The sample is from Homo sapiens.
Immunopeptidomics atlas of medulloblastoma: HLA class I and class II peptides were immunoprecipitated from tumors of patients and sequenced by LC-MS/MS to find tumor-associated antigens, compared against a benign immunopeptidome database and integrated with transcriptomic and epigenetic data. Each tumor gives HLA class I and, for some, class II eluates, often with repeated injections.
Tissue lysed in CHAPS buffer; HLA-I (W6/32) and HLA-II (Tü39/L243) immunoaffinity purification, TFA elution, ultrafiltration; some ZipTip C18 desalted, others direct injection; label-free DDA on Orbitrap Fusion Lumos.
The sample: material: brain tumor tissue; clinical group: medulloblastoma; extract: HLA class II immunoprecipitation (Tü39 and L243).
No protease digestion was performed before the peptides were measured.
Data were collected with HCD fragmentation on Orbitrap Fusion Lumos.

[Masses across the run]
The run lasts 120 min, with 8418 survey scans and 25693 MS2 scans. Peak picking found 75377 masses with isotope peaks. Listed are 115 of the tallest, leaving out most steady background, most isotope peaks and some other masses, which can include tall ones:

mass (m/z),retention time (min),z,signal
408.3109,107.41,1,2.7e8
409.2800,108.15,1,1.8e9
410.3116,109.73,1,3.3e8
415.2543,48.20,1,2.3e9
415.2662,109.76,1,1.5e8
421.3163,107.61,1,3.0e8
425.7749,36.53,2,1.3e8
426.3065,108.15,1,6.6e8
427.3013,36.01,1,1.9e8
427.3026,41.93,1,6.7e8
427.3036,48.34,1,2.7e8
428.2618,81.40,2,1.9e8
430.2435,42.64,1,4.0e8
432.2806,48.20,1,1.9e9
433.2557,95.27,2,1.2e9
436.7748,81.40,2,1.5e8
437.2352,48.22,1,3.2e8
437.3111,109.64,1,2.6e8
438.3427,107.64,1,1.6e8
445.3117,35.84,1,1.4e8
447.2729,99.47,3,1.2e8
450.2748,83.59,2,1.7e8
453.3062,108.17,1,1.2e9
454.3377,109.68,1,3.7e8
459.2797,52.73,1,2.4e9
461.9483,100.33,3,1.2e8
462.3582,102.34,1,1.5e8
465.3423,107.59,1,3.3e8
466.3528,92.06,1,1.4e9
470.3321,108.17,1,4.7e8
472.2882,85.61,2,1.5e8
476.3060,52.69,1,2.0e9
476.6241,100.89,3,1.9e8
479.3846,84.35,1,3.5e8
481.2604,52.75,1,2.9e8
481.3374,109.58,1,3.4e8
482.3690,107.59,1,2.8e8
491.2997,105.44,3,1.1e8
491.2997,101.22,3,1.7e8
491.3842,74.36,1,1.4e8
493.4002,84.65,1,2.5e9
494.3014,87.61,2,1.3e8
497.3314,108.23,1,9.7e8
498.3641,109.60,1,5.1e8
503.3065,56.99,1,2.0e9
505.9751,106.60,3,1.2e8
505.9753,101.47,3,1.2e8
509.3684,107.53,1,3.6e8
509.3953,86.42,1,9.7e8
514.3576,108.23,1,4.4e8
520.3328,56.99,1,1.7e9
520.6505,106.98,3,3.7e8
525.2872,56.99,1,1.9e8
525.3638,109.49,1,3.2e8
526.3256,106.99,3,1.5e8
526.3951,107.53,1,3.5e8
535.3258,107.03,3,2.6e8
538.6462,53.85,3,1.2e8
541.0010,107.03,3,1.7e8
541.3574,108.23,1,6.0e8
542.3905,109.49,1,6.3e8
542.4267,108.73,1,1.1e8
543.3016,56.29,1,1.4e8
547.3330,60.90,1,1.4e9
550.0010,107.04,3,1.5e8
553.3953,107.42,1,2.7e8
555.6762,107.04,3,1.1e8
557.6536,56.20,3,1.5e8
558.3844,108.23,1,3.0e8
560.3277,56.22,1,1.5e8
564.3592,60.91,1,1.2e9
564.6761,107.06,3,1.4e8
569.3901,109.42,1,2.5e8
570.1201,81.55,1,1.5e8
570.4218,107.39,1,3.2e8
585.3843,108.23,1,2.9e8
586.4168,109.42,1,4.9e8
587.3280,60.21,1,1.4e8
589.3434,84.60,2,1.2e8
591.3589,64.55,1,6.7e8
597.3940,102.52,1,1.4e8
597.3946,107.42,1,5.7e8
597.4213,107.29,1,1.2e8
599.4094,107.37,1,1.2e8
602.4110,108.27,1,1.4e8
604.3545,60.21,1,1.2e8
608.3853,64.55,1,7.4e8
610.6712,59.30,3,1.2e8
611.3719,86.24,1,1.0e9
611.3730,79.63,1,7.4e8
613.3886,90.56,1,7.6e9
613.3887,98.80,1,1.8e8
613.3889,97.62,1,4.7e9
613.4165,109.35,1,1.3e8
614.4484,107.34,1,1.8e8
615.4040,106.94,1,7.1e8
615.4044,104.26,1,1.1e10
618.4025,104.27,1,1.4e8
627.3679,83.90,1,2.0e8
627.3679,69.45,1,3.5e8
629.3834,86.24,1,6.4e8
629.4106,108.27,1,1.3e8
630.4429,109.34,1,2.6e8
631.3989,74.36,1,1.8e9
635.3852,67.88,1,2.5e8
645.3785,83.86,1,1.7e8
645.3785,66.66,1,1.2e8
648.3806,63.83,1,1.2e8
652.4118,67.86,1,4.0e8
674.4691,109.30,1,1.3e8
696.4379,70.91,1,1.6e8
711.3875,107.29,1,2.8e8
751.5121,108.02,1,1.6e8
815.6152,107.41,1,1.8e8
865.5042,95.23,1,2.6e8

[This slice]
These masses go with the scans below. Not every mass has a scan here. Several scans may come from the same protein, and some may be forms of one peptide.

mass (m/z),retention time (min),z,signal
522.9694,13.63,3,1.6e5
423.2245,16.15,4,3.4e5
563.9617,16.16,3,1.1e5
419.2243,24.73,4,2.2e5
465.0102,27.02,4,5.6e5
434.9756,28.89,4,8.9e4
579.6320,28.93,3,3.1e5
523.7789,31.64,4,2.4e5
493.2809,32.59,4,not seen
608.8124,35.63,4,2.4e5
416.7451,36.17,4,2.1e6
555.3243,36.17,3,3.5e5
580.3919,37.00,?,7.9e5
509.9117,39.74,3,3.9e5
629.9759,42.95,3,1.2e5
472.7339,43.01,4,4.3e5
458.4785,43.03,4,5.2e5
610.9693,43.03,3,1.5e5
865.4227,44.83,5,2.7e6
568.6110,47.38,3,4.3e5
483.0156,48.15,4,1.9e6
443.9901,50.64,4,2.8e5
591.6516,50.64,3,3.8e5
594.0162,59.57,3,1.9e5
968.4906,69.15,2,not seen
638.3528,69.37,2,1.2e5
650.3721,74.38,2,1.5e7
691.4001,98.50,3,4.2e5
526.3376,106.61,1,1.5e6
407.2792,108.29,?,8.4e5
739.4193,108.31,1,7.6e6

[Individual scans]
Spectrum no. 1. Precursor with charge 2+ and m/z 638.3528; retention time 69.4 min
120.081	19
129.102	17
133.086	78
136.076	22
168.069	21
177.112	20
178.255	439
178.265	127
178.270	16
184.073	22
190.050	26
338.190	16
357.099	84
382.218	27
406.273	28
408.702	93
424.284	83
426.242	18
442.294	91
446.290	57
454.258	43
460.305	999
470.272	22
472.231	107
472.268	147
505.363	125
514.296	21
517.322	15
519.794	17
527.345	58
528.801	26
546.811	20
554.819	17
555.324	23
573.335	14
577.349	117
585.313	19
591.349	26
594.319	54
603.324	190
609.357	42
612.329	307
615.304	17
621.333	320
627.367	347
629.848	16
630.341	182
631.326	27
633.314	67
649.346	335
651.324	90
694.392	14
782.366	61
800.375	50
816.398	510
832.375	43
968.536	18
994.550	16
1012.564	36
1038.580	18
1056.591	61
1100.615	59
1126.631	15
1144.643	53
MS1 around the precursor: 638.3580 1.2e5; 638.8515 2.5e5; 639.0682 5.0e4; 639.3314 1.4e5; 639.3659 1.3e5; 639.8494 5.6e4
Proposed sequence: no confident match

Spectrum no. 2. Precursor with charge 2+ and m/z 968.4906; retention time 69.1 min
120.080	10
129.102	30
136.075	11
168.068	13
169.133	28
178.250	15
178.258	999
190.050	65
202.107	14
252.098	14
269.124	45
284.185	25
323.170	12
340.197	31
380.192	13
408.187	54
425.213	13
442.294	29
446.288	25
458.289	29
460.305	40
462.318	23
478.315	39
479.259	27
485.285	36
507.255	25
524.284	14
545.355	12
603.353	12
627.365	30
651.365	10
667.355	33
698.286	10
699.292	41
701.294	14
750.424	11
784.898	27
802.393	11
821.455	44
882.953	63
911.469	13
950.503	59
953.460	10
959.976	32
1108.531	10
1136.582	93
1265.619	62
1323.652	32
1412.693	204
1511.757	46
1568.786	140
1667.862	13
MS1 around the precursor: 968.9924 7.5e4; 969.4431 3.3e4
Proposed sequence: NGPVGVFEWEAFARGTKA - confident
From: Phosphoglycerate kinase 1 (PGK1, P00558)
Interpreted peaks:
* 120.080 = immonium F
* 252.098 = b3-NH3
* 269.124 = b3
* 408.187 = b5-NH3
* 425.213 = b5
* 507.255 = b6-NH3
* 524.284 = b6
* 603.353 = y6
* 750.424 = y7
* 784.898 = y14^2
* 821.455 = y8
* 882.953 = y16^2
* 911.469 = y17^2
* 950.503 = y9
* 959.976 = p-NH3^2
* 1136.582 = y10
* 1265.619 = y11
* 1412.693 = y12
* 1511.757 = y13
* 1568.786 = y14
* 1667.862 = y15

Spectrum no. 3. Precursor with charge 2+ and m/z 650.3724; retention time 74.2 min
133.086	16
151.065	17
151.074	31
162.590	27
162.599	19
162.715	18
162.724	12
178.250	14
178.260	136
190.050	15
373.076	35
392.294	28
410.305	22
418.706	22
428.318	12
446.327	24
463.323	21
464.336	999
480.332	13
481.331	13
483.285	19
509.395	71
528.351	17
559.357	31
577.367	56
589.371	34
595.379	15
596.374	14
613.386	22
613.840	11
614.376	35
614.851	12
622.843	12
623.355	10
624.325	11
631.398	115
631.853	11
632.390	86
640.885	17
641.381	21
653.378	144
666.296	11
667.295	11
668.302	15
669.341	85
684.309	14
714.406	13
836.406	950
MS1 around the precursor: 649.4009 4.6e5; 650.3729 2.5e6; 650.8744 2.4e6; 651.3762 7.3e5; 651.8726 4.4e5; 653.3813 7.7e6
Proposed sequence: none found

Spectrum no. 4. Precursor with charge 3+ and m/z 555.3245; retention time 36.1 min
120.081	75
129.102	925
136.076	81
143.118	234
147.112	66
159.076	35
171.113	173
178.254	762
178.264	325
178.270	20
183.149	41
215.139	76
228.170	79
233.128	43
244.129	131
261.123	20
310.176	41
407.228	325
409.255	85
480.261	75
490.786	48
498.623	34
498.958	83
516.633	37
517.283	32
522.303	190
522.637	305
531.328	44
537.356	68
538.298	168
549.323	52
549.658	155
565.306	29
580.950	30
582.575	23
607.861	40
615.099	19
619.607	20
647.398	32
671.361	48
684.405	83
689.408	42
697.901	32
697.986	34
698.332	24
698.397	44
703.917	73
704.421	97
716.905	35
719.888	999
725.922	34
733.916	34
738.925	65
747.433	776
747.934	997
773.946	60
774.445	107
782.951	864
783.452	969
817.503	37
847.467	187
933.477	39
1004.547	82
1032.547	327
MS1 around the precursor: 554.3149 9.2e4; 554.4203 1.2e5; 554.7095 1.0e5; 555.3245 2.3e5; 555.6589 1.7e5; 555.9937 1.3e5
Proposed sequence: VASFRKKYELRAPV - confident
From: Phosphatidylethanolamine-binding protein 1 (PEBP1, P30086)
Interpreted peaks:
* 120.081 = immonium F
* 136.076 = immonium Y
* 143.118 = a2
* 171.113 = b2
* 215.139 = y2
* 409.255 = b7^2
* 490.786 = b8^2
* 498.623 = y12^3
* 522.303 = y13^3
* 522.637 = y13^3 isotope
* 549.323 = p-H2O^3
* 684.405 = y6
* 689.408 = b6
* 703.917 = y11^2
* 704.421 = y11^2 isotope
* 716.905 = b12-NH3^2
* 738.925 = y12-NH3^2
* 747.433 = y12^2
* 747.934 = y12^2 isotope
* 773.946 = b13^2
* 774.445 = y13-NH3^2
* 782.951 = y13^2
* 783.452 = y13^2 isotope
* 817.503 = b7
* 847.467 = y7

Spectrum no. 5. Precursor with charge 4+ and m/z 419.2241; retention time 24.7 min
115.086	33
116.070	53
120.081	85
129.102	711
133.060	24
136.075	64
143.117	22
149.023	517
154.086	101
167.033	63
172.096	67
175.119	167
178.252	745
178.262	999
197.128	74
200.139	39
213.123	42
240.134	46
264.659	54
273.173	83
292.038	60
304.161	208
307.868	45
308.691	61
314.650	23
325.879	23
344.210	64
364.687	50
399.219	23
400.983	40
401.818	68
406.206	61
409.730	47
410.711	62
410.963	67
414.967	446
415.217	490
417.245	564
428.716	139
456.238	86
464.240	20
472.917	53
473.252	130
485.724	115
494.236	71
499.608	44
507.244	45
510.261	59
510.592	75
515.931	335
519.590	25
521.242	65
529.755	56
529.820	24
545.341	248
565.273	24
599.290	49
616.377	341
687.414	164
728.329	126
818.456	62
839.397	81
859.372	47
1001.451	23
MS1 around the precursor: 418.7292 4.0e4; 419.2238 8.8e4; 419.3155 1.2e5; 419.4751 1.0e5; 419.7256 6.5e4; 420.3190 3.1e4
Proposed sequence: KENREAQMAAKLER - confident
From: Stathmin (STMN1, P16949)
Interpreted peaks:
* 175.119 = y1
* 240.134 = b2-H2O
* 264.659 = y4-NH3^2
* 273.173 = y4^2
* 304.161 = y2
* 308.691 = y5^2
* 344.210 = y6^2
* 364.687 = b6^2
* 409.730 = y7^2
* 414.967 = p-NH3^4
* 415.217 = p-NH3^4 isotope
* 417.245 = y3
* 428.716 = b7^2
* 472.917 = y12^3
* 485.724 = b8-NH3^2
* 494.236 = b8^2
* 515.931 = y13^3
* 521.242 = b9-NH3^2
* 529.755 = b9^2
* 545.341 = y4
* 565.273 = b10^2
* 616.377 = y5
* 687.414 = y6
* 818.456 = y7
* 839.397 = b7-NH3

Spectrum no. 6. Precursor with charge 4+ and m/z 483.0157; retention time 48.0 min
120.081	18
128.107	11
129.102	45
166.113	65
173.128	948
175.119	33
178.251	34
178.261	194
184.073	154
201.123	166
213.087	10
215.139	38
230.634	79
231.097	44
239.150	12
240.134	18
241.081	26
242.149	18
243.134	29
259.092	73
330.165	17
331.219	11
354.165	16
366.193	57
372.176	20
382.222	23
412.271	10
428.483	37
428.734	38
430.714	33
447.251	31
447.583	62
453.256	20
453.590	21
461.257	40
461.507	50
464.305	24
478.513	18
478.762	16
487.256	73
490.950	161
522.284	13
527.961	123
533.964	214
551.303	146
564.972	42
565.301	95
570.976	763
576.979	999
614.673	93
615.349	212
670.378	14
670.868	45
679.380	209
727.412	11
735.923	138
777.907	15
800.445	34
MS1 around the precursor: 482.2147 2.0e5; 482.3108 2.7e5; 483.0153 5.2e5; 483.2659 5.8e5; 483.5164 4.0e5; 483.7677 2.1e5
Proposed sequence: SLEEIQKKLEAAEERR - confident
From: Stathmin (STMN1, P16949) (or a close relative)
Interpreted peaks:
* 166.113 = y2^2
* 173.128 = a2
* 175.119 = y1
* 201.123 = b2
* 215.139 = int(LE-CO)
* 230.634 = y3^2
* 231.097 = int(EE-CO)
* 241.081 = int(EE-H2O)
* 242.149 = int(IQ)
* 243.134 = int(LE)
* 259.092 = int(EE)
* 330.165 = b3
* 331.219 = y2
* 354.165 = int(LEE-H2O)
* 366.193 = y6^2
* 372.176 = int(LEE)
* 430.714 = y7^2
* 447.583 = b12^3
* 453.256 = y11^3
* 453.590 = y11^3 isotope
* 461.257 = y15^4
* 461.507 = y15^4 isotope
* 478.513 = p-H2O^4
* 478.762 = p-NH3^4
* 487.256 = y8^2
* 490.950 = y12^3
* 533.964 = y13^3
* 551.303 = y9^2
* 576.979 = y14^3
* 614.673 = y15^3
* 615.349 = y10^2
* 670.378 = y11-H2O^2
* 670.868 = b12^2
* 679.380 = y11^2
* 727.412 = y12-NH3^2
* 735.923 = y12^2
* 800.445 = y13^2

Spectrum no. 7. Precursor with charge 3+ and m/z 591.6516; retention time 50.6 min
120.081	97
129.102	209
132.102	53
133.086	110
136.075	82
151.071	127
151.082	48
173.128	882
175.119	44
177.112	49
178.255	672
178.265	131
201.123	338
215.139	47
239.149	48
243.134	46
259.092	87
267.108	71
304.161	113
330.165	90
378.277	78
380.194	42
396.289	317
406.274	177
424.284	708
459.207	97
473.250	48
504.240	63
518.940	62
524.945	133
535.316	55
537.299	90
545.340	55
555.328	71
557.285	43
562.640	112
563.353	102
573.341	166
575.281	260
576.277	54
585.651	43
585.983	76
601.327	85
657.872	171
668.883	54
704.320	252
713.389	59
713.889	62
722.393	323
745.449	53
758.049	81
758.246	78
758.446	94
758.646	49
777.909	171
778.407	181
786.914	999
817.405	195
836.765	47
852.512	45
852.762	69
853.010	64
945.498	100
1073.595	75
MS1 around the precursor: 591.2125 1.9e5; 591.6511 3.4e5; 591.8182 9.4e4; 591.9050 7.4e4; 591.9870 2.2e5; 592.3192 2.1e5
Relative to scan 6, this peptide measures about 156.10 Da lighter. The peaks in common include scan 6's b2, b3 and y1. Shifted by that mass, divided by the ion's charge: scan 6's y9^2 to 473.250 (y8^2 here), y10^2 to 537.299 (y9^2 here), y11^2 to 601.327 (y10^2 here), y12^2 to 657.872 (y11^2 here), y13^2 to 722.393 (y12^2 here).
Proposed sequence: SLEEIQKKLEAAEER - confident
From: Stathmin (STMN1, P16949) (or a close relative)
Interpreted peaks:
* 173.128 = a2
* 175.119 = y1
* 201.123 = b2
* 215.139 = int(LE-CO)
* 243.134 = int(LE)
* 259.092 = int(EE)
* 304.161 = y2
* 330.165 = b3
* 459.207 = b4
* 473.250 = y8^2
* 504.240 = y4
* 524.945 = y13^3
* 535.316 = b9^2
* 537.299 = y9^2
* 562.640 = y14^3
* 575.281 = y5
* 585.651 = p-H2O^3
* 585.983 = p-H2O^3 isotope
* 601.327 = y10^2
* 657.872 = y11^2
* 704.320 = y6
* 713.389 = y12-H2O^2
* 713.889 = y12-H2O^2 isotope
* 722.393 = y12^2
* 777.909 = y13-H2O^2
* 778.407 = y13-NH3^2
* 786.914 = y13^2
* 817.405 = y7
* 945.498 = y8
* 1073.595 = y9

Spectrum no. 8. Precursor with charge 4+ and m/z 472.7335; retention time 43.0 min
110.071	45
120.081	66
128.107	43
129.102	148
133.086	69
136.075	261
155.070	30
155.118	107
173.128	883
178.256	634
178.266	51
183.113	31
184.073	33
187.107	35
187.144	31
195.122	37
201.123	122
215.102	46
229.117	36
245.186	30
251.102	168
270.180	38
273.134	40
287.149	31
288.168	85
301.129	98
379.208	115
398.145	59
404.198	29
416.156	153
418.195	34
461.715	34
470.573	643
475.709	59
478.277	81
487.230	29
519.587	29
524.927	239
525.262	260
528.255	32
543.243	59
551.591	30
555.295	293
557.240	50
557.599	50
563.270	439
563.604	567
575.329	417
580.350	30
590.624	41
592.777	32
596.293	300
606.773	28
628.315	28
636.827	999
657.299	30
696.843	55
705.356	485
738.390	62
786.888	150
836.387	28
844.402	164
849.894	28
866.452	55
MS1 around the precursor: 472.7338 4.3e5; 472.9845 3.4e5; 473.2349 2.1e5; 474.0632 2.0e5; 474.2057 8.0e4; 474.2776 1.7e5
Proposed sequence: TVDYHYSRQYPVFRG - confident
From: Semaphorin-6D (SEMA6D, Q8NFY4)
Interpreted peaks:
* 110.071 = immonium H
* 120.081 = immonium F
* 136.075 = immonium Y
* 173.128 = a2
* 183.113 = b2-H2O
* 187.107 = int(VD-CO)
* 201.123 = b2
* 215.102 = int(VD)
* 251.102 = int(YS)
* 273.134 = int(YH-CO)
* 288.168 = y5^2
* 301.129 = int(YH)
* 379.208 = y3
* 416.156 = int(DYH)
* 470.573 = y11^3
* 478.277 = y4
* 524.927 = y12^3
* 525.262 = y12^3 isotope
* 555.295 = y9^2
* 563.270 = y13^3
* 563.604 = y13^3 isotope
* 575.329 = y5
* 596.293 = y14^3
* 628.315 = y10-NH3^2
* 636.827 = y10^2
* 657.299 = b10^2
* 696.843 = y11-NH3^2
* 705.356 = y11^2
* 738.390 = y6
* 786.888 = y12^2
* 844.402 = y13^2
* 866.452 = y7

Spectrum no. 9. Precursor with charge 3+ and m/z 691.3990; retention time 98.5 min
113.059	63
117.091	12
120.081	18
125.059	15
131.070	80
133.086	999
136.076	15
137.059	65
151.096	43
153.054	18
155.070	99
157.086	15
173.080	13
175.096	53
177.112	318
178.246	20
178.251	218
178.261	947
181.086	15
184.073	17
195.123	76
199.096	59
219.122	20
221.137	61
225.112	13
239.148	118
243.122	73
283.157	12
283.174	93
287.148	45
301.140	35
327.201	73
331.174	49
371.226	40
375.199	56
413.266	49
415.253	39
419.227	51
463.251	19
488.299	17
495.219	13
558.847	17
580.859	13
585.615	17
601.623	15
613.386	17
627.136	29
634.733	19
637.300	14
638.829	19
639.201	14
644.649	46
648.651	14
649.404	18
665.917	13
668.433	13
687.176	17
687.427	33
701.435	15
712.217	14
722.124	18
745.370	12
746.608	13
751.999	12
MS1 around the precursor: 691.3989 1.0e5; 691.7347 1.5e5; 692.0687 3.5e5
Proposed sequence: unidentified

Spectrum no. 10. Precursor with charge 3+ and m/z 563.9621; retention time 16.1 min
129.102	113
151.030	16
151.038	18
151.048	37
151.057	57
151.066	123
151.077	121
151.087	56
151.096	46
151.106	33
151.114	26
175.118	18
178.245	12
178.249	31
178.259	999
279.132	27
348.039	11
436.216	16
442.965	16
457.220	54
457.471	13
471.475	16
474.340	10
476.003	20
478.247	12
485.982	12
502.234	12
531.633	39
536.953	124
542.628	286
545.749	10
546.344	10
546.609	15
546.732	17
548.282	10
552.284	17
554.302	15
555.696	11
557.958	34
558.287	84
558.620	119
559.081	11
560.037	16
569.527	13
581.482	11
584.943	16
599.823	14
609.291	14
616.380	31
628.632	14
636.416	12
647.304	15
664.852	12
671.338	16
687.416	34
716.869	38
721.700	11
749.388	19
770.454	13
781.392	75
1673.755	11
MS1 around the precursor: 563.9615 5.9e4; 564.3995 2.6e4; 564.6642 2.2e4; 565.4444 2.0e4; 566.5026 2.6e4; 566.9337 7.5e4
Against scan 5, the neutral mass is about 16.00 Da heavier. Recurring here: that scan's y1, y5 and y6. Moved by the same mass, divided by the ion's charge: scan 5's b8^2 to 502.234, y12^3 to 478.247.
Proposed sequence: KENREAQM(+15.99)AAKLER - fairly confident
From: Stathmin (STMN1, P16949)
Interpreted peaks:
* 175.118 = y1
* 478.247 = y12^3
* 502.234 = b8^2
* 542.628 = p-CH4SO^3
* 557.958 = p-H2O^3
* 558.287 = p-NH3^3
* 558.620 = p-NH3^3 isotope
* 616.380 = y5
* 687.416 = y6
* 716.869 = y12^2
* 749.388 = y13-CH4SO^2
* 770.454 = y7-CH4SO
* 781.392 = y13^2

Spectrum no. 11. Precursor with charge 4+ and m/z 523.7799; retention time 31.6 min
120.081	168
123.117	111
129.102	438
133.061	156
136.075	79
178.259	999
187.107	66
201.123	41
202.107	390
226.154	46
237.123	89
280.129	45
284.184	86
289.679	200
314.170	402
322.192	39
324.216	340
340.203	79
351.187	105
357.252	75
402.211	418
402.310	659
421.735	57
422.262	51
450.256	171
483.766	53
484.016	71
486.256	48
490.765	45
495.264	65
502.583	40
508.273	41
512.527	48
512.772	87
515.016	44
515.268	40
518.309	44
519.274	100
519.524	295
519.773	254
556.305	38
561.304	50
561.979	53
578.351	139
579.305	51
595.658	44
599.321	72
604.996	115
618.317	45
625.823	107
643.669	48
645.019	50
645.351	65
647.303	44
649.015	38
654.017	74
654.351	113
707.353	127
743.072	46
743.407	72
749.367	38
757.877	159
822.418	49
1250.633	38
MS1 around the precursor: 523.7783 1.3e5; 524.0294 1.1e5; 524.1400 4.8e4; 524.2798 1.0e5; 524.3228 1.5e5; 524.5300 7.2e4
Proposed sequence: GRHVKTYEVSLREKEFN - confident
From: DNA damage-binding protein 1 (DDB1, Q16531)
Interpreted peaks:
* 120.081 = immonium F
* 133.061 = y1
* 136.075 = immonium Y
* 280.129 = y2
* 289.679 = b5^2
* 340.203 = b6^2
* 351.187 = b3
* 421.735 = b7^2
* 422.262 = a4
* 450.256 = b4
* 486.256 = b8^2
* 519.524 = p-NH3^4
* 519.773 = p-NH3^4 isotope
* 561.304 = y9^2
* 561.979 = b14^3
* 578.351 = b5
* 579.305 = b10^2
* 604.996 = b15^3
* 625.823 = y10^2
* 654.017 = b16^3
* 654.351 = b16^3 isotope
* 707.353 = y11^2
* 749.367 = y12-NH3^2
* 757.877 = y12^2
* 822.418 = y6
* 1250.633 = y10

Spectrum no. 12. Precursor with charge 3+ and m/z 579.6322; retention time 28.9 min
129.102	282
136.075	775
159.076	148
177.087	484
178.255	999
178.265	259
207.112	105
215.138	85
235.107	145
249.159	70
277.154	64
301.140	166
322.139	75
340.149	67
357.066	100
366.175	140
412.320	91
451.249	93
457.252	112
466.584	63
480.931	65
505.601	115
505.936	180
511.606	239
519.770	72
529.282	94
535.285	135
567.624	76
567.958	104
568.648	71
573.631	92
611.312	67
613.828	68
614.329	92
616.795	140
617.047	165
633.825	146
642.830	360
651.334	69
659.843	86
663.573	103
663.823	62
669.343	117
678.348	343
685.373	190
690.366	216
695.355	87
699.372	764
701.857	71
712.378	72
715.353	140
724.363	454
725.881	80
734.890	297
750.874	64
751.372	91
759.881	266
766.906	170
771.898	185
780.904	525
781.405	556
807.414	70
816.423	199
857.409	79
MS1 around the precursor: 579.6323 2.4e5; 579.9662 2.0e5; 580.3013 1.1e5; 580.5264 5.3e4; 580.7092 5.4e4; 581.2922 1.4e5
Proposed sequence: EEAKRAGDKAVEIYAS - fairly confident
From: Laminin subunit gamma-1 (LAMC1, P11047)
Interpreted peaks:
* 136.075 = immonium Y
* 159.076 = y2-H2O
* 177.087 = y2
* 207.112 = int(YA-CO)
* 235.107 = int(YA)
* 249.159 = int(IY-CO)
* 277.154 = int(IY)
* 322.139 = y3-H2O
* 340.149 = y3
* 519.770 = b10-H2O^2
* 573.631 = p-H2O^3
* 614.329 = b5
* 633.825 = b12-H2O^2
* 642.830 = b12^2
* 690.366 = b13-H2O^2
* 699.372 = b13^2
* 771.898 = b14-H2O^2
* 780.904 = b14^2
* 781.405 = b14^2 isotope
* 807.414 = b15-H2O^2
* 816.423 = b15^2
* 857.409 = b8

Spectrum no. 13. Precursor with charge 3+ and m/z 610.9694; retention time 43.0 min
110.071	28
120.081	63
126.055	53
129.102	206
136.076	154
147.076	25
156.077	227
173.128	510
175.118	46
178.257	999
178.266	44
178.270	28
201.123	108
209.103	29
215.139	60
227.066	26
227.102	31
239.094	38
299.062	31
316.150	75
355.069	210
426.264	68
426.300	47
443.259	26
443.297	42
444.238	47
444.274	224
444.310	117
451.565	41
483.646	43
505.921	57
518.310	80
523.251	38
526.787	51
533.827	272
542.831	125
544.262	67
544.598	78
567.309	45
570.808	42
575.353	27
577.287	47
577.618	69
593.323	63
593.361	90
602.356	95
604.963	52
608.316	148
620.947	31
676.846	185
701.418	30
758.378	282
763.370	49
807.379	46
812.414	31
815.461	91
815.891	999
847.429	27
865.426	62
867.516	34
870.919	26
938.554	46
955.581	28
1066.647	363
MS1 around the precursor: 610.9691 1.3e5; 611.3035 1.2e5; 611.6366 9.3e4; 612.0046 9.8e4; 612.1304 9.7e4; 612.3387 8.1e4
Relative to scan 8, the neutral mass is about 57.02 Da lighter. Shared peaks include scan 8's b2. Moved by the same mass, divided by the ion's charge: that scan's y5 to 518.310 (y4 here), y9^2 to 526.787 (y8^2 here), y10^2 to 608.316 (y9^2 here), y11^2 to 676.846 (y10^2 here), y12^2 to 758.378 (y11^2 here).
Proposed sequence: TVDYHYSRQYPVFR - confident
From: Semaphorin-6D (SEMA6D, Q8NFY4)
Interpreted peaks:
* 110.071 = immonium H
* 120.081 = immonium F
* 136.076 = immonium Y
* 173.128 = a2
* 175.118 = y1
* 201.123 = b2
* 316.150 = b3
* 505.921 = y11^3
* 518.310 = y4
* 526.787 = y8^2
* 544.262 = y12^3
* 544.598 = y12^3 isotope
* 577.287 = y13^3
* 577.618 = y13^3 isotope
* 604.963 = p-H2O^3
* 608.316 = y9^2
* 676.846 = y10^2
* 758.378 = y11^2
* 807.379 = y12-NH3^2
* 815.891 = y12^2
* 865.426 = y13^2

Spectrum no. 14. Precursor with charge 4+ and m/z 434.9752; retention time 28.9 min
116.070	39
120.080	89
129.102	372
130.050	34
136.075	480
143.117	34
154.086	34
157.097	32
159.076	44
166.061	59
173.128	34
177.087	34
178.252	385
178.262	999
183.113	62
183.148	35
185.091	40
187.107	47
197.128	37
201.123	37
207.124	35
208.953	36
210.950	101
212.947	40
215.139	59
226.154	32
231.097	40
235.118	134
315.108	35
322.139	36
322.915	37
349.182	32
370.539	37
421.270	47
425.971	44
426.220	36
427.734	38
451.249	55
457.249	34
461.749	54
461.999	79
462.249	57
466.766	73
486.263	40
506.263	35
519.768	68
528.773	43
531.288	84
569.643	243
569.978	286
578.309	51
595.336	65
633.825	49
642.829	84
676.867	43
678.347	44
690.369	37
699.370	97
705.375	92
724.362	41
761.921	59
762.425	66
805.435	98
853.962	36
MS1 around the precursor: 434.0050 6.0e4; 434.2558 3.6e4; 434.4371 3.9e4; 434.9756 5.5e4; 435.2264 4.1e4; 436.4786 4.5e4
Same neutral mass as scan 12, in a different charge state and at about the same time. Shared peaks include scan 12's b12^2, b13^2 and y2.
Proposed sequence: EEAKRAGDKAVEIYAS - fairly confident
From: Laminin subunit gamma-1 (LAMC1, P11047)
Interpreted peaks:
* 136.075 = immonium Y
* 159.076 = y2-H2O
* 177.087 = y2
* 231.097 = a2
* 322.139 = y3-H2O
* 519.768 = b10-H2O^2
* 528.773 = b10^2
* 578.309 = b11^2
* 633.825 = b12-H2O^2
* 642.829 = b12^2
* 690.369 = b13-H2O^2
* 699.370 = b13^2

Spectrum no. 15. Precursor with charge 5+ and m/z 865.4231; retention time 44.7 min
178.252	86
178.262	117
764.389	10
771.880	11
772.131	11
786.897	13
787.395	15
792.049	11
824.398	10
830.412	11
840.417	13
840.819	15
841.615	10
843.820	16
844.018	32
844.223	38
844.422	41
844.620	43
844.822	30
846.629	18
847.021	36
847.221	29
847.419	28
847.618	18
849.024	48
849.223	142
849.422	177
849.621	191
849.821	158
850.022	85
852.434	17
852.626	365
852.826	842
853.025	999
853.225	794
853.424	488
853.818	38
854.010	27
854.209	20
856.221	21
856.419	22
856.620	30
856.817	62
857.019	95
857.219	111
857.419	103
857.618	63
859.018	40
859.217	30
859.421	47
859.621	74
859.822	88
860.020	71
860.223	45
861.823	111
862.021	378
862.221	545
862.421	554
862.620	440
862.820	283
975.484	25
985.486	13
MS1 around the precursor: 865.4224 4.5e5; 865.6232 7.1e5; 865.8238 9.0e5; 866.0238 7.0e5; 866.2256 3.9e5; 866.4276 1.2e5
Proposed sequence: unidentified

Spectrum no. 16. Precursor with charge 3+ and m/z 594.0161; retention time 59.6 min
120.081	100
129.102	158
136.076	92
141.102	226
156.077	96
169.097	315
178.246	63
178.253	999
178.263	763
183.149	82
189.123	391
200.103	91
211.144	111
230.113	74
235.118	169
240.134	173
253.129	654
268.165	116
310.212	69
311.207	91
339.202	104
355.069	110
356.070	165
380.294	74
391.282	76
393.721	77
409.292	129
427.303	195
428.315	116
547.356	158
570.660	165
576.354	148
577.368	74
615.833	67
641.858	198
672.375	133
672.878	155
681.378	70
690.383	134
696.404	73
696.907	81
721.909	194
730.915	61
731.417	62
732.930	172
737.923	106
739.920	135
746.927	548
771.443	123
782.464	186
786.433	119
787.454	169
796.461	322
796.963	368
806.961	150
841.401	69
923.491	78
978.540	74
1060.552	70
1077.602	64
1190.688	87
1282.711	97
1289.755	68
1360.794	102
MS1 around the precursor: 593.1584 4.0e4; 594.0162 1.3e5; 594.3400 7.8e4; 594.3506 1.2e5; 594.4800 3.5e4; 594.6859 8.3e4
Proposed sequence: AQEEVKRIQSIPLVIG - fairly confident
From: 26S proteasome regulatory subunit 6B (PSMC4, P43686)
Interpreted peaks:
* 189.123 = y2
* 200.103 = b2
* 310.212 = int(PLV)
* 641.858 = b11^2
* 681.378 = b12-H2O^2
* 690.383 = b12^2
* 737.923 = b13-H2O^2
* 746.927 = b13^2
* 782.464 = y14-NH3^2
* 787.454 = b14-H2O^2
* 796.461 = b14^2
* 796.963 = b14^2 isotope
* 1282.711 = b11

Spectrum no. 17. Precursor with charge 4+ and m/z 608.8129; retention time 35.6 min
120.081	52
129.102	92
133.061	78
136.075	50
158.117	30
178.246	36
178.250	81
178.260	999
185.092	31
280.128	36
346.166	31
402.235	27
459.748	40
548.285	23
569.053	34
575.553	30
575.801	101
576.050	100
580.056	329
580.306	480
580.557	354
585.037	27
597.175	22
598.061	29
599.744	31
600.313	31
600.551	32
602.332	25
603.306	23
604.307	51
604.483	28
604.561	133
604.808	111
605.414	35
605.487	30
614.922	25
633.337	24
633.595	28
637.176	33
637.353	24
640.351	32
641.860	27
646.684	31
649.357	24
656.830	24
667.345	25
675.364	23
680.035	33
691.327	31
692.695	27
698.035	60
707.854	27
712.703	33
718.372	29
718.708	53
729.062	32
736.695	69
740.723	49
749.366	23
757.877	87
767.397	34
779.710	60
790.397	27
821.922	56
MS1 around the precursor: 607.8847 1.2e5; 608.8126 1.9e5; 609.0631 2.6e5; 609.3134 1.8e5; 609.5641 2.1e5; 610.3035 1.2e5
Compared with scan 11, the neutral mass is about 340.13 Da heavier. Shared peaks include that scan's y1, y2 and y12^2. Moved by the same mass, divided by the ion's charge: that scan's b3 to 691.327 (b6 here), b4 to 790.397 (b7 here), b5^2 to 459.748 (b8^2 here), b10^2 to 749.366 (b13^2 here), b14^3 to 675.364 (b17^3 here).
Proposed sequence: DPQGRHVKTYEVSLREKEFN - fairly confident
From: DNA damage-binding protein 1 (DDB1, Q16531)
Interpreted peaks:
* 120.081 = immonium F
* 133.061 = y1
* 136.075 = immonium Y
* 185.092 = a2
* 280.128 = y2
* 346.166 = b6^2
* 459.748 = b8^2
* 548.285 = y13^3
* 580.056 = y19^4
* 580.306 = y19^4 isotope
* 580.557 = y19^4 2nd isotope
* 604.307 = p-H2O^4
* 604.561 = p-NH3^4
* 604.808 = p-NH3^4 isotope
* 675.364 = b17^3
* 691.327 = b6
* 698.035 = y17^3
* 718.372 = b18^3
* 718.708 = b18^3 isotope
* 740.723 = y18^3
* 749.366 = b13^2
* 757.877 = y12^2
* 767.397 = b19^3
* 790.397 = b7
* 821.922 = y13^2

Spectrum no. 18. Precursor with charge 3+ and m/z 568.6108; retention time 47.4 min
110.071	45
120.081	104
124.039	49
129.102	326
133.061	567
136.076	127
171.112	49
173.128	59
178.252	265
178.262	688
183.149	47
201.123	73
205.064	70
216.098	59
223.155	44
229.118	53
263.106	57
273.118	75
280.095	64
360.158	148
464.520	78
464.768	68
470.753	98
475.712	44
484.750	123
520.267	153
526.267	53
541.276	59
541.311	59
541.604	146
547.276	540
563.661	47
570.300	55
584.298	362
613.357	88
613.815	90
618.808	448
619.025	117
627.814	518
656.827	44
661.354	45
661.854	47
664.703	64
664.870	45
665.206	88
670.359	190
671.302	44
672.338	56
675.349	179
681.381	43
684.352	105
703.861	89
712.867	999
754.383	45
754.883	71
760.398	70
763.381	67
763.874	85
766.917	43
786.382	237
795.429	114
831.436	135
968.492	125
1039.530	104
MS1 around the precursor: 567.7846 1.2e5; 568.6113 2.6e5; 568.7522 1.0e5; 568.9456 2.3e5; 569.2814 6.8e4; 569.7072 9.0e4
Proposed sequence: LDVFREAHAQSIGM(+15.99)N - confident
From: DNA replication licensing factor MCM3 (MCM3, P25205)
Interpreted peaks:
* 110.071 = immonium H
* 120.081 = immonium F
* 133.061 = y1
* 171.112 = int(IG)
* 201.123 = a2
* 205.064 = int(GM(+15.99))
* 216.098 = y2-CH4SO
* 229.118 = b2
* 273.118 = y3-CH4SO
* 280.095 = y2
* 484.750 = b8^2
* 520.267 = b9^2
* 547.276 = p-CH4SO^3
* 584.298 = b10^2
* 618.808 = b11-H2O^2
* 627.814 = b11^2
* 675.349 = b12-H2O^2
* 684.352 = b12^2
* 703.861 = b13-H2O^2
* 712.867 = b13^2
* 760.398 = b6
* 786.382 = b14^2
* 831.436 = b7
* 968.492 = b8
* 1039.530 = b9

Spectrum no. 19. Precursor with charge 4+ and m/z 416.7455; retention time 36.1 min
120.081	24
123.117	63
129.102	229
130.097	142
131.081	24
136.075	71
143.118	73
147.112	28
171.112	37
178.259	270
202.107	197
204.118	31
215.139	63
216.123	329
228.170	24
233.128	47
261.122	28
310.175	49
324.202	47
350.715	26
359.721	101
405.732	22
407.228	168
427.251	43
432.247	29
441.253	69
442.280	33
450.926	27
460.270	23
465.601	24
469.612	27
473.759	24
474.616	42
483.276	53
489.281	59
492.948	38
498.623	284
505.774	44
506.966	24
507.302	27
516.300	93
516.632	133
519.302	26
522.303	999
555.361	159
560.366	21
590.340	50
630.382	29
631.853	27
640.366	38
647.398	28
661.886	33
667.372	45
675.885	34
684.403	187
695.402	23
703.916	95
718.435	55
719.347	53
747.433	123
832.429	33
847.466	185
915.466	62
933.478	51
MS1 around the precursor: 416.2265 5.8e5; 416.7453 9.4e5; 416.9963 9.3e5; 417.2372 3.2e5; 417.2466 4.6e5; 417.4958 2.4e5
Same neutral mass as scan 4, in a different charge state and at about the same time. Shared peaks include that scan's b2, y2, y6, y7, y11^2, y12^2, y12^3 and y13^3.
Proposed sequence: VASFRKKYELRAPV - confident
From: Phosphatidylethanolamine-binding protein 1 (PEBP1, P30086)
Interpreted peaks:
* 120.081 = immonium F
* 136.075 = immonium Y
* 143.118 = a2
* 171.112 = b2
* 215.139 = y2
* 442.280 = y4
* 460.270 = b11^3
* 469.612 = y11^3
* 498.623 = y12^3
* 516.300 = b13^3
* 516.632 = b13^3 isotope
* 519.302 = int(SFRK)
* 522.303 = y13^3
* 555.361 = y5
* 560.366 = int(FRKK)
* 630.382 = y10^2
* 667.372 = y6-NH3
* 684.403 = y6
* 695.402 = y11-NH3^2
* 703.916 = y11^2
* 747.433 = y12^2
* 847.466 = y7

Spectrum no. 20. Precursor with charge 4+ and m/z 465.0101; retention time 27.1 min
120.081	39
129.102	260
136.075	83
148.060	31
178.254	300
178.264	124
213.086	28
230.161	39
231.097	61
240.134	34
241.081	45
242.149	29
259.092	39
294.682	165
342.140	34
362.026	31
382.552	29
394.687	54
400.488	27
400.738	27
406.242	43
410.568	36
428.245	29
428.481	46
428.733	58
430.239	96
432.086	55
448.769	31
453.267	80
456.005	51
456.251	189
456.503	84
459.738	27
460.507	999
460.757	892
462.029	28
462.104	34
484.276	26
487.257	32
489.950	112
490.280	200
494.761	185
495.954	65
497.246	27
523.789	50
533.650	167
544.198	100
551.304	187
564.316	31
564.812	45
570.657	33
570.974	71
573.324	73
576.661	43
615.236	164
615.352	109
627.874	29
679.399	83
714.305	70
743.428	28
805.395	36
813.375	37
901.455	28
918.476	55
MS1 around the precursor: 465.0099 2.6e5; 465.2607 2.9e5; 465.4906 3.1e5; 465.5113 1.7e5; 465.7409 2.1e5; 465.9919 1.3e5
Proposed sequence: EEIQKKLEAAEERRK - confident
From: Stathmin (STMN1, P16949) (or a close relative)
Interpreted peaks:
* 129.102 = y1-H2O
* 230.161 = y3^2
* 231.097 = a2
* 241.081 = b2-H2O
* 242.149 = int(IQ)
* 259.092 = b2
* 294.682 = y4^2
* 400.488 = y13^4
* 400.738 = y13^4 isotope
* 410.568 = y10^3
* 430.239 = y7^2
* 453.267 = y11^3
* 460.507 = p-H2O^4
* 460.757 = p-NH3^4
* 494.761 = y8^2
* 495.954 = y12^3
* 533.650 = y13^3
* 551.304 = y9^2
* 570.974 = b14^3
* 576.661 = y14^3
* 615.352 = y10^2
* 679.399 = y11^2
* 743.428 = y12^2
Probably co-isolated: KRDNYQIKVVASDHGE, charge 4, m/z 465.49; its peaks: y1 148.060, y3 342.140, y5 544.198, y6 615.236, y7 714.305, b6 805.395, y8 813.375, b7 918.476

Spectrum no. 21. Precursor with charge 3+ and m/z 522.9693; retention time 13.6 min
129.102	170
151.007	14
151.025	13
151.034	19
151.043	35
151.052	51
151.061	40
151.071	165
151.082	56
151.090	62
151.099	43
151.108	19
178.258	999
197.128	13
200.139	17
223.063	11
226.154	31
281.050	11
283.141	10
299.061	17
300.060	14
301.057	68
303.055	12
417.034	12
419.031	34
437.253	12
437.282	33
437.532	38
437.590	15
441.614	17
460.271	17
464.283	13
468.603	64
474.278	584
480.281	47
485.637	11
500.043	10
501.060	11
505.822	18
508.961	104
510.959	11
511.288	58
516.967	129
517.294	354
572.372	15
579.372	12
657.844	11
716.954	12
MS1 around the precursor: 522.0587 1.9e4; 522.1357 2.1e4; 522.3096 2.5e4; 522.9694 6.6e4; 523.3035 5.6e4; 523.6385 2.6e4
Proposed sequence: no confident match

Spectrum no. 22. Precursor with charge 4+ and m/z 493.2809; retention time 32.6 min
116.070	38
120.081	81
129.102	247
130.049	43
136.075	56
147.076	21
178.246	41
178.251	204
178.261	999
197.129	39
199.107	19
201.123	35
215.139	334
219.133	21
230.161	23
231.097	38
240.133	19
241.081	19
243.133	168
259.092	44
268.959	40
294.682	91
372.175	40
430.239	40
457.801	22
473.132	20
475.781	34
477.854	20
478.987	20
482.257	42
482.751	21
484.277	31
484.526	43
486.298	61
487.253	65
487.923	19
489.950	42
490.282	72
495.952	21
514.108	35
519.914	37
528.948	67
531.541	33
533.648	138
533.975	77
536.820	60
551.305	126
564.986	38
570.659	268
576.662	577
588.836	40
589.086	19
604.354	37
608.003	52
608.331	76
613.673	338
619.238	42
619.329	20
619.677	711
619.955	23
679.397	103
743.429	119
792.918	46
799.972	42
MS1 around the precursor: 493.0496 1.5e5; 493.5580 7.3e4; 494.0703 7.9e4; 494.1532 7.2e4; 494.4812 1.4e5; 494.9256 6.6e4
Compared with scan 20, this peptide measures about 113.08 Da heavier. Recurring here: that scan's y4^2, y7^2, y9^2, y11^2, y12^2, y12^3, y13^3 and y14^3. Moved by the same mass: scan 20's b2 to 372.175 (b3 here).
Proposed sequence: LEEIQKKLEAAEERRK - confident
From: Stathmin (STMN1, P16949) (or a close relative)
Interpreted peaks:
* 129.102 = y1-H2O
* 215.139 = a2
* 230.161 = y3^2
* 243.133 = b2
* 294.682 = y4^2
* 372.175 = b3
* 430.239 = y7^2
* 495.952 = y12^3
* 533.648 = y13^3
* 551.305 = y9^2
* 576.662 = y14^3
* 619.677 = y15^3
* 679.397 = y11^2
* 743.429 = y12^2
* 799.972 = y13^2

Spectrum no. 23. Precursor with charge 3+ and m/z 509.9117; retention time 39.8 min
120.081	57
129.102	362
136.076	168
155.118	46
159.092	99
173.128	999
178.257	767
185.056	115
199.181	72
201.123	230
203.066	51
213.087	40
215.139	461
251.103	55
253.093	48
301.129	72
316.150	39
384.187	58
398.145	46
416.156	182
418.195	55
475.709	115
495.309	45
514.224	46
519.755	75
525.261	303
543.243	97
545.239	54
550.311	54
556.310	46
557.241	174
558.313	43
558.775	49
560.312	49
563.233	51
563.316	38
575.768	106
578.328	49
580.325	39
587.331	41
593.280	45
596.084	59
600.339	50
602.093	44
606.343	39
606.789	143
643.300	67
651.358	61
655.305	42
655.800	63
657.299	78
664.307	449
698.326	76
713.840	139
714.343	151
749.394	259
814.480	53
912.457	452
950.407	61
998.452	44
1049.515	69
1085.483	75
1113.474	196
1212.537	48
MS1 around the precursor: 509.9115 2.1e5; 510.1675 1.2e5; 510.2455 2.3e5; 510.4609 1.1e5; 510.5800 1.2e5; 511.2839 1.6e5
Against scan 13, the neutral mass is about 303.17 Da lighter. Recurring here: scan 13's b2 and b3. Shifted by that mass, divided by the ion's charge: scan 13's y4 to 215.139 (y2 here), y10^2 to 525.261 (y8^2 here), y11^2 to 606.789 (y9^2 here), y12^2 to 664.307 (y10^2 here), y13^2 to 713.840 (y11^2 here).
Proposed sequence: TVDYHYSRQYPV - confident
From: Semaphorin-6D (SEMA6D, Q8NFY4)
Interpreted peaks:
* 136.076 = immonium Y
* 173.128 = a2
* 201.123 = b2
* 215.139 = y2
* 251.103 = int(YS)
* 301.129 = int(YH)
* 316.150 = b3
* 416.156 = int(DYH)
* 525.261 = y8^2
* 575.768 = b9^2
* 606.789 = y9^2
* 655.305 = y10-H2O^2
* 657.299 = b10^2
* 664.307 = y10^2
* 713.840 = y11^2
* 714.343 = y11^2 isotope
* 749.394 = y6
* 912.457 = y7
* 1049.515 = y8

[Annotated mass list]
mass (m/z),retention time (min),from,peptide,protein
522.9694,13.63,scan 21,unlabelled,-
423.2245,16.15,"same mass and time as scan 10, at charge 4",KENREAQM(+15.99)AAKLER,STMN1
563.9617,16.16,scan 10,KENREAQM(+15.99)AAKLER,STMN1
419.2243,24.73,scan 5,KENREAQMAAKLER,STMN1
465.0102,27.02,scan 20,EEIQKKLEAAEERRK,STMN1 (or a close relative)
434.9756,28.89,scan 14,EEAKRAGDKAVEIYAS,LAMC1
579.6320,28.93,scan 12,EEAKRAGDKAVEIYAS,LAMC1
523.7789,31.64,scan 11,GRHVKTYEVSLREKEFN,DDB1
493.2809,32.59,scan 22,LEEIQKKLEAAEERRK,STMN1 (or a close relative)
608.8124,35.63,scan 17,DPQGRHVKTYEVSLREKEFN,DDB1
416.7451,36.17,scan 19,VASFRKKYELRAPV,PEBP1
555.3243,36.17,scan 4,VASFRKKYELRAPV,PEBP1
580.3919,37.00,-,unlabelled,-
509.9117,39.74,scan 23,TVDYHYSRQYPV,SEMA6D
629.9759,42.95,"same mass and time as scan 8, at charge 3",TVDYHYSRQYPVFRG,SEMA6D
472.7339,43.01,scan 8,TVDYHYSRQYPVFRG,SEMA6D
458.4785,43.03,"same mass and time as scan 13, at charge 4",TVDYHYSRQYPVFR,SEMA6D
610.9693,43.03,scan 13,TVDYHYSRQYPVFR,SEMA6D
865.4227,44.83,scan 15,unlabelled,-
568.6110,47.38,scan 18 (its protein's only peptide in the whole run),LDVFREAHAQSIGM(+15.99)N,MCM3 (rests on one peptide)
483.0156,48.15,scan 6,SLEEIQKKLEAAEERR,STMN1 (or a close relative)
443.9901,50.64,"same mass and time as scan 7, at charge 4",SLEEIQKKLEAAEER,STMN1 (or a close relative)
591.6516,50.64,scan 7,SLEEIQKKLEAAEER,STMN1 (or a close relative)
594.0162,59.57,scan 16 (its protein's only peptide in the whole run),AQEEVKRIQSIPLVIG,PSMC4 (rests on one peptide)
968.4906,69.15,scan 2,NGPVGVFEWEAFARGTKA,PGK1
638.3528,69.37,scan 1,unlabelled,-
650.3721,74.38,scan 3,unlabelled,-
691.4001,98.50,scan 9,unlabelled,-
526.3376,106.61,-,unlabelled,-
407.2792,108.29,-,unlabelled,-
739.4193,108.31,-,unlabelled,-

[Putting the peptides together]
- Scans 5, 6, 7, 10, 20 and 22: 5 peptides of Stathmin (STMN1, P16949). These scans cover residues 46-62 and 109-122 of its 149 residues. 4 of the peptides could also come from a close relative.
- Scans 8, 13 and 23: 3 peptides of Semaphorin-6D (SEMA6D, Q8NFY4). These scans cover residues 32-46 of its 1073 residues.
- Scans 11 and 17: 2 peptides of DNA damage-binding protein 1 (DDB1, Q16531). These scans cover residues 184-203 of its 1140 residues.